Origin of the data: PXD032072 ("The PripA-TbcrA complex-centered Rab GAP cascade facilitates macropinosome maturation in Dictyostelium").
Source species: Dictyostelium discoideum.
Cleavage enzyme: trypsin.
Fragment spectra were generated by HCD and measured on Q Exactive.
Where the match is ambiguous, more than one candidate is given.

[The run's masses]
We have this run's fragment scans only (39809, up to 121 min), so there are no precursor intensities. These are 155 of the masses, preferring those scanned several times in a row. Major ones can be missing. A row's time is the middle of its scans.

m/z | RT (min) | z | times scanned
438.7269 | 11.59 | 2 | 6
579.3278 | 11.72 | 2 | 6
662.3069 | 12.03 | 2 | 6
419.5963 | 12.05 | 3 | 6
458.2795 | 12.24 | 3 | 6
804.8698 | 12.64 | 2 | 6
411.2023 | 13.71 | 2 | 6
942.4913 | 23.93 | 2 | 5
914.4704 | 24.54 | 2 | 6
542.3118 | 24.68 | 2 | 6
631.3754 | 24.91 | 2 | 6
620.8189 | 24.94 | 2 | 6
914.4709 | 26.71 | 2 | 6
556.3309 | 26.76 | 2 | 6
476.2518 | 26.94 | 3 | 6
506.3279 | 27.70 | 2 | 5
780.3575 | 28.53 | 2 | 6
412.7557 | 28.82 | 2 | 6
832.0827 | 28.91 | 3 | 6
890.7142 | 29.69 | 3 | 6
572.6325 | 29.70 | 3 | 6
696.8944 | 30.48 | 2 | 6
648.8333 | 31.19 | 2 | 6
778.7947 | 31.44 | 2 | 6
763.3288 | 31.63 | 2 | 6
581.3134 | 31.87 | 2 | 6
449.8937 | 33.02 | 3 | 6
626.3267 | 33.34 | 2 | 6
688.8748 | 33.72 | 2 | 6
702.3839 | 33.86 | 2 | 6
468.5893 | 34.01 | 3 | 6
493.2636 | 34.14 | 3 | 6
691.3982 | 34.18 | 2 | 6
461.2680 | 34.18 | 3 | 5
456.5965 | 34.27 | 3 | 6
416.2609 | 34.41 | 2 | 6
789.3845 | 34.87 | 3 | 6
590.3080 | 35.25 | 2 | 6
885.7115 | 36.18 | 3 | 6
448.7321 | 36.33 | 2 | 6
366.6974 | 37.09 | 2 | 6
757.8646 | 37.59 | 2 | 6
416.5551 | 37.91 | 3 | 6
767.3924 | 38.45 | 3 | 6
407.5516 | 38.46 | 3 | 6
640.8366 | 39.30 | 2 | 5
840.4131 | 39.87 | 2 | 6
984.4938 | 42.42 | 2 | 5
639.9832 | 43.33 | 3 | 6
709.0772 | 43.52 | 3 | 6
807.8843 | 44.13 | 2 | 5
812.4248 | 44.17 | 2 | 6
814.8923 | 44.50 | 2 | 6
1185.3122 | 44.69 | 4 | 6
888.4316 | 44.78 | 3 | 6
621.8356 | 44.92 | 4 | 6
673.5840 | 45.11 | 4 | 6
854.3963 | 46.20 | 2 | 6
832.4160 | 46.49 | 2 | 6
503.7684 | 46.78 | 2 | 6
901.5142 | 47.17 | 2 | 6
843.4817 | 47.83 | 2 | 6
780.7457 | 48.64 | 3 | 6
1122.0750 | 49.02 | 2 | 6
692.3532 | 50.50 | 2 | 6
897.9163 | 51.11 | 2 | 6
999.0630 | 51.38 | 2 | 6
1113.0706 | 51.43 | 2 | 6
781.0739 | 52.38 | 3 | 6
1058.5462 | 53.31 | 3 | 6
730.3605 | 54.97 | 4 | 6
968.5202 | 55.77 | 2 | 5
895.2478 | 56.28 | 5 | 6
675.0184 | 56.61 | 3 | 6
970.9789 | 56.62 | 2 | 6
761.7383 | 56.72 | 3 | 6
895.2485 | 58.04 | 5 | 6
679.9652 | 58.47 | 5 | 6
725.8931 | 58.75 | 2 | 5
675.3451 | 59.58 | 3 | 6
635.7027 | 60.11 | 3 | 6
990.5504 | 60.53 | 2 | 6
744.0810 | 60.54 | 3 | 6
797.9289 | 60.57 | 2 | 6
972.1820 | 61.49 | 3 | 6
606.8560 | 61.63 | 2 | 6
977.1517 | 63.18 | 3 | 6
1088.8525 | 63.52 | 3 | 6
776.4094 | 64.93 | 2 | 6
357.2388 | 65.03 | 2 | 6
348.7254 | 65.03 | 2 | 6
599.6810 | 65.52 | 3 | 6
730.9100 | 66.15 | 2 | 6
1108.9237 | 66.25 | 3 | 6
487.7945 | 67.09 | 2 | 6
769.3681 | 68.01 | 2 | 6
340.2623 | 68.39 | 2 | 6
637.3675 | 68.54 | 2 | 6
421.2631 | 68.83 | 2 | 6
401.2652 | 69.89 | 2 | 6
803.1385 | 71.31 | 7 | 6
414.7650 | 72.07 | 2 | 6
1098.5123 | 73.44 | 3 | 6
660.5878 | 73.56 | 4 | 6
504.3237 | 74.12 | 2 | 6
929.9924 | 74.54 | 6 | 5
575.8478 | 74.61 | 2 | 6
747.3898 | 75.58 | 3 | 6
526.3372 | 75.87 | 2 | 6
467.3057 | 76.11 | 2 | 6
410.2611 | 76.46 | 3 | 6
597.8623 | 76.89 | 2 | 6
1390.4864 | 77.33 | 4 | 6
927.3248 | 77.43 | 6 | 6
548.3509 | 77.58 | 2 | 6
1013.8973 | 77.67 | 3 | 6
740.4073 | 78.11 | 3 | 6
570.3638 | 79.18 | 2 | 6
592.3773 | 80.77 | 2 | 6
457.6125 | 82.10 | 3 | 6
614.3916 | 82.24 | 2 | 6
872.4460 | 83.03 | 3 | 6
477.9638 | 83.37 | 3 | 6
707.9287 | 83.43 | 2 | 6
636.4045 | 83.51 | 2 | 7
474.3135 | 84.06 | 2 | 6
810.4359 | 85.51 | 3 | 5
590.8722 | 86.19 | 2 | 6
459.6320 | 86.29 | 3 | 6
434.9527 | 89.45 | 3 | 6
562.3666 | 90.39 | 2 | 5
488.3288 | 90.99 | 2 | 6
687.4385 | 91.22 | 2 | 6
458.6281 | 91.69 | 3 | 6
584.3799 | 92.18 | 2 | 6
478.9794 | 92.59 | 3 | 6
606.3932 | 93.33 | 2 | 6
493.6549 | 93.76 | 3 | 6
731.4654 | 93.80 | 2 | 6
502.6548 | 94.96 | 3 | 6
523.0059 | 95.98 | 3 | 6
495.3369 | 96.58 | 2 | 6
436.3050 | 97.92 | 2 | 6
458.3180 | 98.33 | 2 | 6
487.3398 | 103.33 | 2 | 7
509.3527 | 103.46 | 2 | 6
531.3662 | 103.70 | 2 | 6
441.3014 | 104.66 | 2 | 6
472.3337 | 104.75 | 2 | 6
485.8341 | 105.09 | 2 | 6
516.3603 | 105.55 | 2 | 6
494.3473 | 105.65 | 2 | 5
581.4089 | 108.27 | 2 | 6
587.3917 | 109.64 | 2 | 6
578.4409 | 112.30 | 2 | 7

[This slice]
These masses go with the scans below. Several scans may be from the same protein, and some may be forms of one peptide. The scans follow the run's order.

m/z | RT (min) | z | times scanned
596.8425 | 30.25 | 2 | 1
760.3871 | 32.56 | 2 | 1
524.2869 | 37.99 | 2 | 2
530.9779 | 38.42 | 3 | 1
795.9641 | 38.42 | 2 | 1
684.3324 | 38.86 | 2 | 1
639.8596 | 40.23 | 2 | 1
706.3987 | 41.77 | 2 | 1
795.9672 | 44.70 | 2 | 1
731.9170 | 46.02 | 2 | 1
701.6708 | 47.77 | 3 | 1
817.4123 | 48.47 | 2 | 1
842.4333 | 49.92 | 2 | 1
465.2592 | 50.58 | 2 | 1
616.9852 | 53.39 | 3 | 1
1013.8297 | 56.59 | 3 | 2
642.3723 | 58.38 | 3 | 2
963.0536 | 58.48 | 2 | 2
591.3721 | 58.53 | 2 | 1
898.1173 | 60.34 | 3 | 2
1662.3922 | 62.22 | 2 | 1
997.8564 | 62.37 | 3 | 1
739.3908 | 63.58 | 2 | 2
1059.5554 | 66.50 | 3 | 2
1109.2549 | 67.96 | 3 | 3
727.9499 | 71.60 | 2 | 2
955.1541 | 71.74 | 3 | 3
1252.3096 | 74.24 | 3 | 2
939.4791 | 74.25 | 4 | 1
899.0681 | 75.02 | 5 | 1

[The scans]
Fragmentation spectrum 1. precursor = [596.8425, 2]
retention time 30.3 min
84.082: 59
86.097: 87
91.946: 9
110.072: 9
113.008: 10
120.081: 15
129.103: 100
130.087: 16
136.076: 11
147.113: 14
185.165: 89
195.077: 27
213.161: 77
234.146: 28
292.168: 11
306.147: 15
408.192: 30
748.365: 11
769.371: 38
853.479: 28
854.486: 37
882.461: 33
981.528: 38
ID: unidentified

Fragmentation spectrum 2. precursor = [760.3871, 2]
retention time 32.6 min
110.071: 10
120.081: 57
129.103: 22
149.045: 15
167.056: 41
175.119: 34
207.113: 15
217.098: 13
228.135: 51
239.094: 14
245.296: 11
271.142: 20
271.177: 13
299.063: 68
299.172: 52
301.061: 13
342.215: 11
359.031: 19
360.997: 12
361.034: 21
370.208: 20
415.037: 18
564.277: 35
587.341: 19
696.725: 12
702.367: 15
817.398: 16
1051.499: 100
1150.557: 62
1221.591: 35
ID: GAVAAVSFDDFHKR (confidence 90%)
What each peak is: 110.071: Imm-H; 120.081: Imm-F; 175.119: y1; 228.135: b3; 271.177: a4; 299.172: b4; 342.215: a5; 370.208: b5; 587.341: y4; 702.367: y5; 817.398: y6; 1051.499: y8; 1150.557: y9; 1221.591: y10

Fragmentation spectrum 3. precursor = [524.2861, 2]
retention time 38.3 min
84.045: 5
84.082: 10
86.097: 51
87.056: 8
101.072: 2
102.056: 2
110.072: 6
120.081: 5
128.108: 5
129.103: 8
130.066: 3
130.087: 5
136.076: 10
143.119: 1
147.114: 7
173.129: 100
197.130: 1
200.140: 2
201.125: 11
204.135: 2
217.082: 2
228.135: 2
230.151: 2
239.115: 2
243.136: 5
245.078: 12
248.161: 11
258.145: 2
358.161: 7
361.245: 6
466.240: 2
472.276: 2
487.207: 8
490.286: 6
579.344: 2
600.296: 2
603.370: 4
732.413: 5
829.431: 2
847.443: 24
ID: SIDELELTK (confidence 99%)
What each peak is: 84.045: Imm-E-H2O; 84.082: Imm-K-NH3; 86.097: Imm-L/I; 102.056: Imm-E; 129.103: y1-H2O; 130.087: y1-NH3; 147.114: y1; 173.129: a2; 201.125: b2; 217.082: internal DE-CO; 230.151: y2-H2O; 243.136: internal EL; 245.078: internal DE; 248.161: y2; 358.161: internal IDE; 361.245: y3; 472.276: y4-H2O; 487.207: internal DELE; 490.286: y4; 603.370: y5; 732.413: y6; 829.431: y7-H2O; 847.443: y7

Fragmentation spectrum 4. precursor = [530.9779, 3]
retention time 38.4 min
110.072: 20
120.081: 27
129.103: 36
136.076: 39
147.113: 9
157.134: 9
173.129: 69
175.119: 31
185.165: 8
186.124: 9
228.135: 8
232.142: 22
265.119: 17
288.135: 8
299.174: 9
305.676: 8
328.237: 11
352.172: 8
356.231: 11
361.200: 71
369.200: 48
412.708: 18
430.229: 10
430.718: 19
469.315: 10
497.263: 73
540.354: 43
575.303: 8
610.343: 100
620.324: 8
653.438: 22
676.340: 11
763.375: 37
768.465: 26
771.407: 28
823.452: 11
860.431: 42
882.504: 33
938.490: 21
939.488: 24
ID: KGGIIAIDNVLQHGR (confidence 99%)
What each peak is: 110.072: Imm-H; 175.119: y1; 186.124: b2; 228.135: internal GGI; 232.142: y2; 305.676: y5++; 328.237: a4; 352.172: y3-NH3; 356.231: b4; 369.200: y3; 469.315: b5; 497.263: y4; 540.354: b6; 610.343: y5; 653.438: b7; 768.465: b8; 823.452: y7; 882.504: b9; 938.490: y8; 939.488: y8 13C

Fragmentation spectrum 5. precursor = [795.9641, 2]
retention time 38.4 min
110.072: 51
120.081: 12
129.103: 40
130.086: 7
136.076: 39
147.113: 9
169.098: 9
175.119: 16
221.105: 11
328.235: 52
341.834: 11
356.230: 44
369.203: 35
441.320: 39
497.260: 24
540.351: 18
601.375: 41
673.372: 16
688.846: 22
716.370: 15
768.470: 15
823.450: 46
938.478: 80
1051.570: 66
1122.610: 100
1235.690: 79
The same neutral mass as scan 4, in a different charge state and at about the same time. Recurring here: that scan's b4, b6, b8, y1, y3, y4, y7 and y8.
ID: KGGIIAIDNVLQHGR (confidence 99%)
What each peak is: 110.072: Imm-H; 169.098: b2-NH3; 175.119: y1; 328.235: a4; 356.230: b4; 369.203: y3; 497.260: y4; 540.351: b6; 768.470: b8; 823.450: y7; 938.478: y8; 1051.570: y9; 1122.610: y10; 1235.690: y11

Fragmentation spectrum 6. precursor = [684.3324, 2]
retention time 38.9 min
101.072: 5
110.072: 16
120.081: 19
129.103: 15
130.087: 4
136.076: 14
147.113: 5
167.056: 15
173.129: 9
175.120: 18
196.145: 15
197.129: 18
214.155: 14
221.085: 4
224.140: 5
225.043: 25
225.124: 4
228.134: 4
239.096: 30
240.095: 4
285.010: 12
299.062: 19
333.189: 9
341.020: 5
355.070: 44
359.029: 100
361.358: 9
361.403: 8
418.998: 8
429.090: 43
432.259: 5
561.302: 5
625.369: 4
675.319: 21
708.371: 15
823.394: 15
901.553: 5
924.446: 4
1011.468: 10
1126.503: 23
ID: QLDSTDFEVSAR (confidence 99%)
What each peak is: 101.072: a1; 120.081: Imm-F; 175.120: y1; 214.155: a2; 224.140: b2-H2O; 225.124: b2-NH3; 333.189: y3; 432.259: y4; 561.302: y5; 675.319: prec-H2O++; 708.371: y6; 823.394: y7; 924.446: y8; 1126.503: y10

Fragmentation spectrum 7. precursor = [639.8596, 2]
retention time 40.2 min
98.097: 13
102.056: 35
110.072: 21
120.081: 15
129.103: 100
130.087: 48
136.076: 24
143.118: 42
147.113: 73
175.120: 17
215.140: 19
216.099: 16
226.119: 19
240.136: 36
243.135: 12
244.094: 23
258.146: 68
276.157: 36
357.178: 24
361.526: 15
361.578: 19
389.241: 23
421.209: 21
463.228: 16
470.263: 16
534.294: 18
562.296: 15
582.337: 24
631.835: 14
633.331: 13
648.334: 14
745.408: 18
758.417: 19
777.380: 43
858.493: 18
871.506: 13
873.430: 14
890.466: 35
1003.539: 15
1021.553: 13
ID: KEYLQNEVKK (confidence 90%)
What each peak is: 102.056: Imm-E; 129.103: y1-H2O; 130.087: y1-NH3; 136.076: Imm-Y; 147.113: y1; 240.136: b2-H2O; 258.146: b2; 421.209: b3; 534.294: b4

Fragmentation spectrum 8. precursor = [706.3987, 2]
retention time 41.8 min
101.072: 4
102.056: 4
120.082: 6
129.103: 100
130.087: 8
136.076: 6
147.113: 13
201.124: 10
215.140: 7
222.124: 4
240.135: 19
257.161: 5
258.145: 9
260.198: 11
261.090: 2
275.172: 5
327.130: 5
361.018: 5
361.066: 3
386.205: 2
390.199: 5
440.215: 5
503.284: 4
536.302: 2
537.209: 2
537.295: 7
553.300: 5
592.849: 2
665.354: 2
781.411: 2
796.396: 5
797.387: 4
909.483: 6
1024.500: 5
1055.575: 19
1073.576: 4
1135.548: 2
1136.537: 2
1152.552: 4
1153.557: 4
ID: DIKPDNLLIDQK (confidence 90%)
What each peak is: 101.072: Imm-Q; 129.103: y1-H2O; 130.087: y1-NH3; 147.113: y1; 201.124: a2; 257.161: y2-H2O; 258.145: y2-NH3; 275.172: y2; 327.130: internal PDN; 390.199: y3; 440.215: internal PDNL; 503.284: y4; 553.300: internal PDNLL; 1055.575: y9
Another precursor seems to contribute: EKQDLMEFEIK/2 at m/z 705.36, with 260.198: y2; 386.205: b3; 665.354: y5; 796.396: y6; 909.483: y7; 1024.500: y8

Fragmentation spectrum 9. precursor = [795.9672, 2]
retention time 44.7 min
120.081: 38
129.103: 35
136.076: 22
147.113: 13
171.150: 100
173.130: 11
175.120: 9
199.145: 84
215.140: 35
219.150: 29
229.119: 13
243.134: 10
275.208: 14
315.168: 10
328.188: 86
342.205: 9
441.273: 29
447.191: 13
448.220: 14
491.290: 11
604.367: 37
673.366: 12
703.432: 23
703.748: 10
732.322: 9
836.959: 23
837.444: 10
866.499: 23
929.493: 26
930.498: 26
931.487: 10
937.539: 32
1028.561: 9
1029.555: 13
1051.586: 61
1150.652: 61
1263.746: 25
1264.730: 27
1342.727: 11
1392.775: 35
ID: VVEIVNAYVLTDKK (confidence 99%)
What each peak is: 129.103: y1-H2O; 136.076: Imm-Y; 147.113: y1; 171.150: a2; 199.145: b2; 215.140: internal LT; 229.119: internal VE; 243.134: internal EI; 275.208: y2; 328.188: b3; 342.205: internal VEI; 441.273: b4; 448.220: internal VNAY; 491.290: y4; 604.367: y5; 703.432: y6; 866.499: y7; 937.539: y8; 1051.586: y9; 1150.652: y10; 1263.746: y11; 1392.775: y12

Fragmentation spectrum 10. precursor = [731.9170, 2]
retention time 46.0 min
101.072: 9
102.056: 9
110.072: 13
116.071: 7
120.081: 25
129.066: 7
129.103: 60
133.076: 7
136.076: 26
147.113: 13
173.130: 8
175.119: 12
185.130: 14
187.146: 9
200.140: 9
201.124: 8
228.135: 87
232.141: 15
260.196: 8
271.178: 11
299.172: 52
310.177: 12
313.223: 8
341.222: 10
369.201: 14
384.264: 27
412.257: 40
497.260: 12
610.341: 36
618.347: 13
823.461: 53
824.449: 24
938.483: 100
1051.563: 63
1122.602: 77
Relative to scan 4, this peptide measures about 128.09 Da lighter. Recurring here: that scan's y1, y2, y3, y4, y5, y7 and y8. Moved by the same mass: scan 4's b4 to 228.135 (b3 here), b5 to 341.222 (b4 here), b6 to 412.257 (b5 here).
ID: GGIIAIDNVLQHGR (confidence 99%)
What each peak is: 101.072: Imm-Q; 110.072: Imm-H; 175.119: y1; 185.130: internal IA; 200.140: a3; 228.135: b3; 232.141: y2; 313.223: a4; 341.222: b4; 369.201: y3; 384.264: a5; 412.257: b5; 497.260: y4; 610.341: y5; 618.347: y11++; 823.461: y7; 938.483: y8; 1051.563: y9; 1122.602: y10

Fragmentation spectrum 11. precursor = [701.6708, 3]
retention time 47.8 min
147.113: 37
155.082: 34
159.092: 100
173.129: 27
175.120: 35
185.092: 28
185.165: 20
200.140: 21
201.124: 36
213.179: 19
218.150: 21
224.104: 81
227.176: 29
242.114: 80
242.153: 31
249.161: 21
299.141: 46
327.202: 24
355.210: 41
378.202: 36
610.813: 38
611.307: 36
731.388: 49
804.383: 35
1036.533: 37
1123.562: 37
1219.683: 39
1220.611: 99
ID: GPSLYYSDPSGTFTQFHAK (confidence 99%)
What each peak is: 147.113: y1; 155.082: b2; 185.092: internal PS; 200.140: y2-H2O; 201.124: y2-NH3; 218.150: y2; 224.104: b3-H2O; 242.114: b3; 355.210: y3; 610.813: y11++; 731.388: y6; 1036.533: y9; 1123.562: y10; 1220.611: y11

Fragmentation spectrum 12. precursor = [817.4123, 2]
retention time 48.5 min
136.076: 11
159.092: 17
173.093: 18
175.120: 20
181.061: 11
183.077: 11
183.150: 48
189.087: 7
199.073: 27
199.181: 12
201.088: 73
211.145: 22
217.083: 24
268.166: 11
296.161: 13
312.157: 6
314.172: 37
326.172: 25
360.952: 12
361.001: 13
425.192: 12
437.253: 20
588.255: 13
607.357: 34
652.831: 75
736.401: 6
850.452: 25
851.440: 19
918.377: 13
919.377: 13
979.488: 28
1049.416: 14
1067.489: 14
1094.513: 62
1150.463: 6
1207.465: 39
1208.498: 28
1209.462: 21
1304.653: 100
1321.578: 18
ID: ESIPLDENEGIYVR (confidence 99%)
What each peak is: 136.076: Imm-Y; 175.120: y1; 183.150: internal IP-CO; 189.087: a2; 199.073: b2-H2O; 211.145: internal IP; 217.083: b2; 312.157: b3-H2O; 326.172: internal PLD; 437.253: y3; 607.357: y5; 652.831: y11++; 736.401: y6; 850.452: y7; 979.488: y8; 1094.513: y9; 1304.653: y11

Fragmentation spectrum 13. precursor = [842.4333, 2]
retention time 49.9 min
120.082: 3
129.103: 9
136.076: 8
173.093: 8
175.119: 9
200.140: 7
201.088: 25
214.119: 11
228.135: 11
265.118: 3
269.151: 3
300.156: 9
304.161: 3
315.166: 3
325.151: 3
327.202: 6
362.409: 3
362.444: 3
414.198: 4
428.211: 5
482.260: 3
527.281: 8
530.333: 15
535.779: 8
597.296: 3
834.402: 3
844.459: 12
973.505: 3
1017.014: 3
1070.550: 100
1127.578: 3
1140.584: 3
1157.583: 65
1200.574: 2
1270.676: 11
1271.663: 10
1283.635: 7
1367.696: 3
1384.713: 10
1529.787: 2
ID: AEVNLSPEAQDLIER (confidence 99%)
What each peak is: 173.093: a2; 175.119: y1; 200.140: internal NL-CO; 201.088: b2; 214.119: internal VN; 228.135: internal NL; 300.156: b3; 304.161: y2; 315.166: internal NLS; 327.202: internal VNL; 414.198: b4; 527.281: b5; 530.333: y4; 535.779: y9++; 597.296: b6-NH3; 844.459: y7; 973.505: y8; 1070.550: y9; 1157.583: y10; 1270.676: y11; 1367.696: y12-NH3; 1384.713: y12

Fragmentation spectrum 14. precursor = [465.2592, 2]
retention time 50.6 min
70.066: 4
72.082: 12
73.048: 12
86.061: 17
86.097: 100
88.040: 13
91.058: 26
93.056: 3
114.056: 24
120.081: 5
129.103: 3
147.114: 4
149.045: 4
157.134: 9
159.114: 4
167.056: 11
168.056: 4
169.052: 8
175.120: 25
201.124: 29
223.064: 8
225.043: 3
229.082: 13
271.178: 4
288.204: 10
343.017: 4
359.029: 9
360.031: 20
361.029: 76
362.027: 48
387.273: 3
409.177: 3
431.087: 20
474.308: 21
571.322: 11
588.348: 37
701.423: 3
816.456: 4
ID: [Acetyl]-ADLNSVIR (confidence 99%)
What each peak is: 72.082: Imm-V; 86.061: a1; 86.097: Imm-L/I; 88.040: Imm-D; 114.056: b1; 175.120: y1; 229.082: b2; 271.178: y2-NH3; 288.204: y2; 387.273: y3; 474.308: y4; 571.322: y5-NH3; 588.348: y5; 701.423: y6; 816.456: y7

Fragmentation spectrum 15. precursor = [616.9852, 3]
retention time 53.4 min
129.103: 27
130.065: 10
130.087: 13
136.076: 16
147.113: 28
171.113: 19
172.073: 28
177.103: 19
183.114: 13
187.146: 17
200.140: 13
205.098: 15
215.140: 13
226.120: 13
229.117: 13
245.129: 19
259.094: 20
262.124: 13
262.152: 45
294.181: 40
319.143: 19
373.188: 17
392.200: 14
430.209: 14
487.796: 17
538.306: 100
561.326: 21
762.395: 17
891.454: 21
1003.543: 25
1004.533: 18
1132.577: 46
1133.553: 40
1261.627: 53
ID: IGFNGVEEIQSHPFFK (confidence 99%)
What each peak is: 129.103: y1-H2O; 130.087: y1-NH3; 147.113: y1; 171.113: b2; 172.073: internal NG; 177.103: internal GF-CO; 205.098: internal GF; 229.117: internal VE; 245.129: internal PF; 259.094: internal EE; 294.181: y2; 319.143: internal GFN; 373.188: y6-NH3++; 392.200: internal PFF; 538.306: y4; 762.395: y6; 1003.543: y8; 1132.577: y9; 1261.627: y10

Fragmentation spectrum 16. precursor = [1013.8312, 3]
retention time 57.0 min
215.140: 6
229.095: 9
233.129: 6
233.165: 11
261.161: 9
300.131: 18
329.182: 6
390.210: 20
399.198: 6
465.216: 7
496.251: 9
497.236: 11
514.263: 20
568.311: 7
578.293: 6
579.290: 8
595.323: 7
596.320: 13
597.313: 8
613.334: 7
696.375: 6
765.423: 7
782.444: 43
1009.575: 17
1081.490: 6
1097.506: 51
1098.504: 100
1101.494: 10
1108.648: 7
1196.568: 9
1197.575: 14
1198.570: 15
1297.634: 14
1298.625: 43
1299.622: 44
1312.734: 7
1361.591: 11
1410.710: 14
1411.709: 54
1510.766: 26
ID: no confident match

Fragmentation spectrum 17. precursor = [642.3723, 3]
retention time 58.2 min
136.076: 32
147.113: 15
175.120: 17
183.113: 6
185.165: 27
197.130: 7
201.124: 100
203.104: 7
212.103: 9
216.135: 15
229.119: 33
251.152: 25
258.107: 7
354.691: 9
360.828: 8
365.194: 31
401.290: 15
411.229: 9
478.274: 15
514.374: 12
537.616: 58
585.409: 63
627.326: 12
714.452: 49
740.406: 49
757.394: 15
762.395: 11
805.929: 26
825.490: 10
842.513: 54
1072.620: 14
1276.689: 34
ID: IHNIYVLTEQEALLLR (confidence 99%)
What each peak is: 136.076: Imm-Y; 175.120: y1; 251.152: b2; 258.107: internal EQ; 365.194: b3; 401.290: y3; 478.274: b4; 514.374: y4; 585.409: y5; 714.452: y6; 740.406: b6; 825.490: y7-NH3; 842.513: y7; 1072.620: y9

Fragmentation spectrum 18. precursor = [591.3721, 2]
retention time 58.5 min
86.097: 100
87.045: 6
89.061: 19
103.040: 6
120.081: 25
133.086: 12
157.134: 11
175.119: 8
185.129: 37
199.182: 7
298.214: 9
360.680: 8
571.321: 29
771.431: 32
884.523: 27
ID: ALIISIPEGLR (confidence 99%)
What each peak is: 86.097: Imm-L/I; 157.134: a2; 175.119: y1; 185.129: b2; 298.214: b3; 571.321: y5; 771.431: y7; 884.523: y8

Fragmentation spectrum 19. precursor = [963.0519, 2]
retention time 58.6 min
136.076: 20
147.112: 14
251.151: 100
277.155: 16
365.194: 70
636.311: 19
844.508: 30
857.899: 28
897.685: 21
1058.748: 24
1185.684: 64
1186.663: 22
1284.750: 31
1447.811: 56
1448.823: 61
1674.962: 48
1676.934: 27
ID: IHNIYVLTEQEALLLR (confidence 90%)
What each peak is: 136.076: Imm-Y; 251.151: b2; 277.155: internal IY; 365.194: b3; 1185.684: y10; 1284.750: y11; 1447.811: y12; 1448.823: y12 13C; 1674.962: y14

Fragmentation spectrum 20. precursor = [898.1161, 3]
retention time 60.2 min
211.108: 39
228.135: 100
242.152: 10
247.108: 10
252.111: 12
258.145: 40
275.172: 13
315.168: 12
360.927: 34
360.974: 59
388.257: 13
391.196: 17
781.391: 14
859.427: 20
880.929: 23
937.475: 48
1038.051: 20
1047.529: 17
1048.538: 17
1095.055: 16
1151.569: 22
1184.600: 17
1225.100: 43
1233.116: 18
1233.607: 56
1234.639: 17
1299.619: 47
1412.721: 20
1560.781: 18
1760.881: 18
ID: VQYNNSILNYAIDHSDQLTDIQK (confidence 90%)
What each peak is: 211.108: b2-NH3; 228.135: b2; 242.152: internal QL; 258.145: y2-NH3; 275.172: y2; 315.168: internal NSI; 388.257: y3; 391.196: b3; 880.929: y15++; 937.475: y16++; 1047.529: y9; 1048.538: y9 13C; 1151.569: y20++; 1184.600: y10; 1233.116: y21++; 1299.619: y11; 1412.721: y12

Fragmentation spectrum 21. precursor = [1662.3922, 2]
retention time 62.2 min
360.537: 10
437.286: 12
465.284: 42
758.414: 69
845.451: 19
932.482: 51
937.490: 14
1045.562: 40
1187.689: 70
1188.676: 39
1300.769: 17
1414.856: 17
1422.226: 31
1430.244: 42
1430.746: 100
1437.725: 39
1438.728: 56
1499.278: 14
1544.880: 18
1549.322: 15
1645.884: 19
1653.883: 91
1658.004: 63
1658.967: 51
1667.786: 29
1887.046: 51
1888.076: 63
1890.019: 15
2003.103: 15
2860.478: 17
ID: IITHPNFNGNTLDNDIMLIK[Methyl]LSSPATLNSR (confidence 40%)
What each peak is: 437.286: a4; 465.284: b4; 758.414: y7; 845.451: y8; 932.482: y9; 937.490: b8; 1045.562: y10; 1187.689: y11; 1300.769: y12; 1430.244: y26++; 1430.746: y26++ 13C; 1437.725: b13; 1438.728: b13 13C; 1544.880: y14; 1653.883: prec-NH3++; 1887.046: y17

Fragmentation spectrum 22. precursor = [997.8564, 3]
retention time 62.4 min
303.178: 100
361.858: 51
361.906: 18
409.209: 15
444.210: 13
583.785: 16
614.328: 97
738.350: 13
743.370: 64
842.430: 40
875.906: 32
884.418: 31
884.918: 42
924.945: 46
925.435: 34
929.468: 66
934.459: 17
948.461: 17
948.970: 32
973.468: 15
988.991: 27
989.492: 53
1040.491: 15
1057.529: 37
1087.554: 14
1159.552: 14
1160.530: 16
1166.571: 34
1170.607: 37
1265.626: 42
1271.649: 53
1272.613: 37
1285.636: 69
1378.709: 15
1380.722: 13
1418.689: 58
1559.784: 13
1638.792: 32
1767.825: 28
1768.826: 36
ID: KNFSFNSNNLVITNIDIQSVEPVDQR (confidence 90%)
What each peak is: 303.178: y2; 444.210: internal TNID; 583.785: b10++; 614.328: y5; 738.350: b6; 743.370: y6; 842.430: y7; 929.468: y8; 1040.491: y9-NH3; 1057.529: y9; 1166.571: b10; 1170.607: y10; 1265.626: b11; 1285.636: y11; 1378.709: b12; 1380.722: y12-H2O

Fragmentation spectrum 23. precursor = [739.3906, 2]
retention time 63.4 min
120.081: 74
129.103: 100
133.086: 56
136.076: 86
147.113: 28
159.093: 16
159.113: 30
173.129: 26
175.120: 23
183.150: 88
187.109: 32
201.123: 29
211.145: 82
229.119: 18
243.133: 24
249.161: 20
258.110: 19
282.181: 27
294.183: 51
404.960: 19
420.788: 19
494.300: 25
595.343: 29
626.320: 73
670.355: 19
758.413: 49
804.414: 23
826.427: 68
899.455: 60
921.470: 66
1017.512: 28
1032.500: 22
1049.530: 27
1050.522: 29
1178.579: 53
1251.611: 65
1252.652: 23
ID: VSIEQYYTSLFK (confidence 99%)
What each peak is: 120.081: Imm-F; 129.103: y1-H2O; 136.076: Imm-Y; 147.113: y1; 159.113: a2; 187.109: b2; 282.181: b3-H2O; 294.183: y2; 494.300: y4; 595.343: y5; 758.413: y6; 921.470: y7; 1032.500: y8-NH3; 1049.530: y8; 1178.579: y9

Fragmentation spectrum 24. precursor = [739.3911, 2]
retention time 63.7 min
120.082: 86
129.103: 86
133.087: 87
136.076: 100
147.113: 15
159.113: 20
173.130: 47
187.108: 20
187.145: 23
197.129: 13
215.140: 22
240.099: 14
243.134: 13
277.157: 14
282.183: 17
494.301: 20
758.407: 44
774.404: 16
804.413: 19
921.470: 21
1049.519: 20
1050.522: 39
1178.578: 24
Same precursor as scan 23 and at about the same time. Recurring here: scan 23's b2, y1, y4, y6, y7, y8 and y9.
ID: VSIEQYYTSLFK (confidence 99%)
What each peak is: 120.082: Imm-F; 129.103: y1-H2O; 136.076: Imm-Y; 147.113: y1; 159.113: a2; 187.108: b2; 215.140: internal IE-CO; 243.134: internal IE; 277.157: y2-NH3; 282.183: b3-H2O; 494.301: y4; 758.407: y6; 921.470: y7; 1049.519: y8; 1178.578: y9

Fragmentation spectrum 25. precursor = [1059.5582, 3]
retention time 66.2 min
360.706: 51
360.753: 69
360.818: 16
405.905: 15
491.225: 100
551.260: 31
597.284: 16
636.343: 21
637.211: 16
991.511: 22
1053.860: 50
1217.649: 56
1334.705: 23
ID: unidentified

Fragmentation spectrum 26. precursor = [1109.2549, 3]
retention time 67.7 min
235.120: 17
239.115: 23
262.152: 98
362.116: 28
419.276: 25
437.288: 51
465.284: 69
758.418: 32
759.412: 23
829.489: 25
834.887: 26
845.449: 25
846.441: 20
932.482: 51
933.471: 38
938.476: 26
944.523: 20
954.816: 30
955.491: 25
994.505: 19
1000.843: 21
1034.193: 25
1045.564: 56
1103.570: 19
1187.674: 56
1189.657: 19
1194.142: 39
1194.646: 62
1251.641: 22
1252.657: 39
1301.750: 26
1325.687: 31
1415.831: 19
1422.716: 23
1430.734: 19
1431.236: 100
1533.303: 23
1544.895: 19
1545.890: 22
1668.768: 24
ID: IITHPNFNGNTLDNDIM[Oxidation]LIKLSSPATLNSR (confidence 90%)
What each peak is: 262.152: y2; 437.288: a4; 465.284: b4; 758.418: y7; 845.449: y8; 932.482: y9; 994.505: b9; 1045.564: y10; 1103.570: prec-NH3+++; 1325.687: y24++; 1422.716: y26-NH3++; 1431.236: y26++

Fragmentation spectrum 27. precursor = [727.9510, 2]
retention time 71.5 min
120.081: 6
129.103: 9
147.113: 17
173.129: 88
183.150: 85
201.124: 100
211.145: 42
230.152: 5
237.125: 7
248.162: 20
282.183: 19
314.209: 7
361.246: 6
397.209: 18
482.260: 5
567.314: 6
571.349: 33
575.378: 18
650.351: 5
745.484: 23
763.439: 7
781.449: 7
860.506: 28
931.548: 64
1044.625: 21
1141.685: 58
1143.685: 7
ID: SLLPIADGITLITK (confidence 99%)
What each peak is: 129.103: y1-H2O; 147.113: y1; 173.129: a2; 183.150: internal LP-CO; 201.124: b2; 211.145: internal LP; 230.152: y2-H2O; 248.162: y2; 282.183: internal PIA; 314.209: b3; 361.246: y3; 397.209: internal PIAD; 567.314: internal PIADGI; 571.349: y11++; 575.378: y5; 745.484: y7; 860.506: y8; 931.548: y9; 1044.625: y10; 1141.685: y11

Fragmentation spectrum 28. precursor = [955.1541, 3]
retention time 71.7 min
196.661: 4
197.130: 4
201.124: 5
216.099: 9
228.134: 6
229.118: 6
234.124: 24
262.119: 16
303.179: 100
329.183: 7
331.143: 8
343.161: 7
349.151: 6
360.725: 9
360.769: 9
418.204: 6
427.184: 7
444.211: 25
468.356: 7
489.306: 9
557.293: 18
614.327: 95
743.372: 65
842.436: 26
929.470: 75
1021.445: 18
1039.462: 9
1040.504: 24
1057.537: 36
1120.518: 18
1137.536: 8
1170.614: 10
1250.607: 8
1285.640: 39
Relative to scan 22, the neutral mass is about 128.11 Da lighter. The peaks in common include scan 22's y2, y5, y6, y7, y8, y9, y10 and y11. Moved by the same mass: scan 22's b11 to 1137.536 (b10 here).
ID: NFSFNSNNLVITNIDIQSVEPVDQR (confidence 99%)
What each peak is: 197.130: internal PV; 201.124: internal ID-CO; 216.099: internal TN; 228.134: internal NL; 229.118: internal ID; 234.124: a2; 262.119: b2; 303.179: y2; 329.183: internal ITN; 331.143: b3-H2O; 343.161: internal NID; 349.151: b3; 418.204: y3; 444.211: internal TNID; 614.327: y5; 743.372: y6; 842.436: y7; 929.470: y8; 1021.445: b9-NH3; 1040.504: y9-NH3; 1057.537: y9; 1120.518: b10-NH3; 1137.536: b10; 1170.614: y10; 1285.640: y11

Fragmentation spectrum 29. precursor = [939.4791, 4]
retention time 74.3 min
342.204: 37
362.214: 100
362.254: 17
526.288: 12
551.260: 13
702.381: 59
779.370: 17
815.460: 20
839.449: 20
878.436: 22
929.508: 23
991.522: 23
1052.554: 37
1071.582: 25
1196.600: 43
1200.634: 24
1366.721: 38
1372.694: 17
ID: DLLQLQAQSAAVESTGQATAEAQATAEAANIAAEANVK (confidence 60%)
What each peak is: 342.204: b3; 702.381: y7; 815.460: y8; 929.508: y9; 1071.582: y11; 1200.634: y12

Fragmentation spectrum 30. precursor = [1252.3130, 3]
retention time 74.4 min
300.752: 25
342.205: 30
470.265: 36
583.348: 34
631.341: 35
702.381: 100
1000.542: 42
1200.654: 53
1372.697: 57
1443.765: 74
ID: DLLQLQAQSAAVESTGQATAEAQATAEAANIAAEANVK (confidence 60%)
What each peak is: 342.205: b3; 470.265: b4; 583.348: b5; 631.341: y6; 702.381: y7; 1000.542: y10; 1372.697: y14; 1443.765: y15

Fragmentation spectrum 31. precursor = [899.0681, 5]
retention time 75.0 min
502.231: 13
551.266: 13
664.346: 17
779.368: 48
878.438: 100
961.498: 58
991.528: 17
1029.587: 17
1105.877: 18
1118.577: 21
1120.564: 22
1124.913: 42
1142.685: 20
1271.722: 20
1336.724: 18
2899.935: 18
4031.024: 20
ID: LGEHNIDVLEGNEQFINAAKIITHPNFNGNTLDNDIM[Oxidation]LIK (confidence 50%) / LGEHNIDVLEGNEQFINAAKIITH[Oxidation]PNFNGNTLDNDIMLIK (confidence 5%)
What each peak is under the best match: 551.266: b5; 664.346: b6; 779.368: b7; 878.438: b8; 991.528: b9; 1120.564: b10

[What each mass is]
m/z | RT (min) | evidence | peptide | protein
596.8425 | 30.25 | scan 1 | unlabelled | -
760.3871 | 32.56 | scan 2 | GAVAAVSFDDFHKR | mvpA
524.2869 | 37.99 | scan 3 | SIDELELTK | mvpA
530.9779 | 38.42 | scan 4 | KGGIIAIDNVLQHGR | omt6 (or a close relative)
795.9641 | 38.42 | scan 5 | KGGIIAIDNVLQHGR | omt6 (or a close relative)
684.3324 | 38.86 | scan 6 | QLDSTDFEVSAR | eif3I
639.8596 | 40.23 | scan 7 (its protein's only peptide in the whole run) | KEYLQNEVKK | DDB_G0268318 (rests on one peptide)
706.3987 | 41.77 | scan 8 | DIKPDNLLIDQK | ndrB
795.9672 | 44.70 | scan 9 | VVEIVNAYVLTDKK | mvpA
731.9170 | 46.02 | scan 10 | GGIIAIDNVLQHGR | omt6 (or a close relative)
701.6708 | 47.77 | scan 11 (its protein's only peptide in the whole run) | GPSLYYSDPSGTFTQFHAK | psmA5 (rests on one peptide)
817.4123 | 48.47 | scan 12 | ESIPLDENEGIYVR | mvpA
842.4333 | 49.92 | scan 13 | AEVNLSPEAQDLIER | ndrB
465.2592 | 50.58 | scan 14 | [Acetyl]-ADLNSVIR | mvpA
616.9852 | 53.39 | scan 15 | IGFNGVEEIQSHPFFK | ndrB
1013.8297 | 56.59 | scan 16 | unlabelled | -
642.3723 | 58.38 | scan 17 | IHNIYVLTEQEALLLR | mvpA
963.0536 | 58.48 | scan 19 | IHNIYVLTEQEALLLR | mvpA
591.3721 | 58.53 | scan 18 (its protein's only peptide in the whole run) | ALIISIPEGLR | lkhA (rests on one peptide)
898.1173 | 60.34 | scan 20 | VQYNNSILNYAIDHSDQLTDIQK | omt6 (or a close relative)
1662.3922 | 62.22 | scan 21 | IITHPNFNGNTLDNDIMLIK[Methyl]LSSPATLNSR (only a guess) | Trypsin (P00761) of Sus scrofa, a contaminant, if the peptide is right
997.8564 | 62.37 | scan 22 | KNFSFNSNNLVITNIDIQSVEPVDQR | mvpA
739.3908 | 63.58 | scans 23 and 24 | VSIEQYYTSLFK | ndrB
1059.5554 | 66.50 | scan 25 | unlabelled | -
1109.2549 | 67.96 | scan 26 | IITHPNFNGNTLDNDIM[Oxidation]LIKLSSPATLNSR | Trypsin (P00761) of Sus scrofa, a contaminant
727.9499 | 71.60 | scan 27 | SLLPIADGITLITK | omt6
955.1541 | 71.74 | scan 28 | NFSFNSNNLVITNIDIQSVEPVDQR | mvpA
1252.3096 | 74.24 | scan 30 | DLLQLQAQSAAVESTGQATAEAQATAEAANIAAEANVK (uncertain) | mvpA, if the peptide is right
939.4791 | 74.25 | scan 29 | DLLQLQAQSAAVESTGQATAEAQATAEAANIAAEANVK (uncertain) | mvpA, if the peptide is right
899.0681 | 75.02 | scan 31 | LGEHNIDVLEGNEQFINAAKIITHPNFNGNTLDNDIM[Oxidation]LIK (uncertain) | Trypsin (P00761) of Sus scrofa, a contaminant, if the peptide is right

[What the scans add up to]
- Scans 2, 3, 9, 12, 14, 17, 19, 22 and 28: 8 peptides of Major vault protein alpha (mvpA, P34118). These scans cover residues 2-9, 211-224, 321-336, 375-388, 565-578, 598-623 and 749-757 of its 843 residues. Scans 29 and 30 may belong here too.
- Scans 4, 5, 10, 20 and 27: 4 peptides of Probable caffeoyl-CoA O-methyltransferase 2 (omt6, Q86IC8). These scans cover residues 14-36, 171-185 and 216-229 of its 231 residues. 3 of the peptides could also come from a close relative.
- Scans 8, 13, 15, 23 and 24: 4 peptides of Probable serine/threonine-protein kinase ndrB (ndrB, Q54IH8). These scans cover residues 66-77, 258-269, 400-414 and 423-438 of its 542 residues.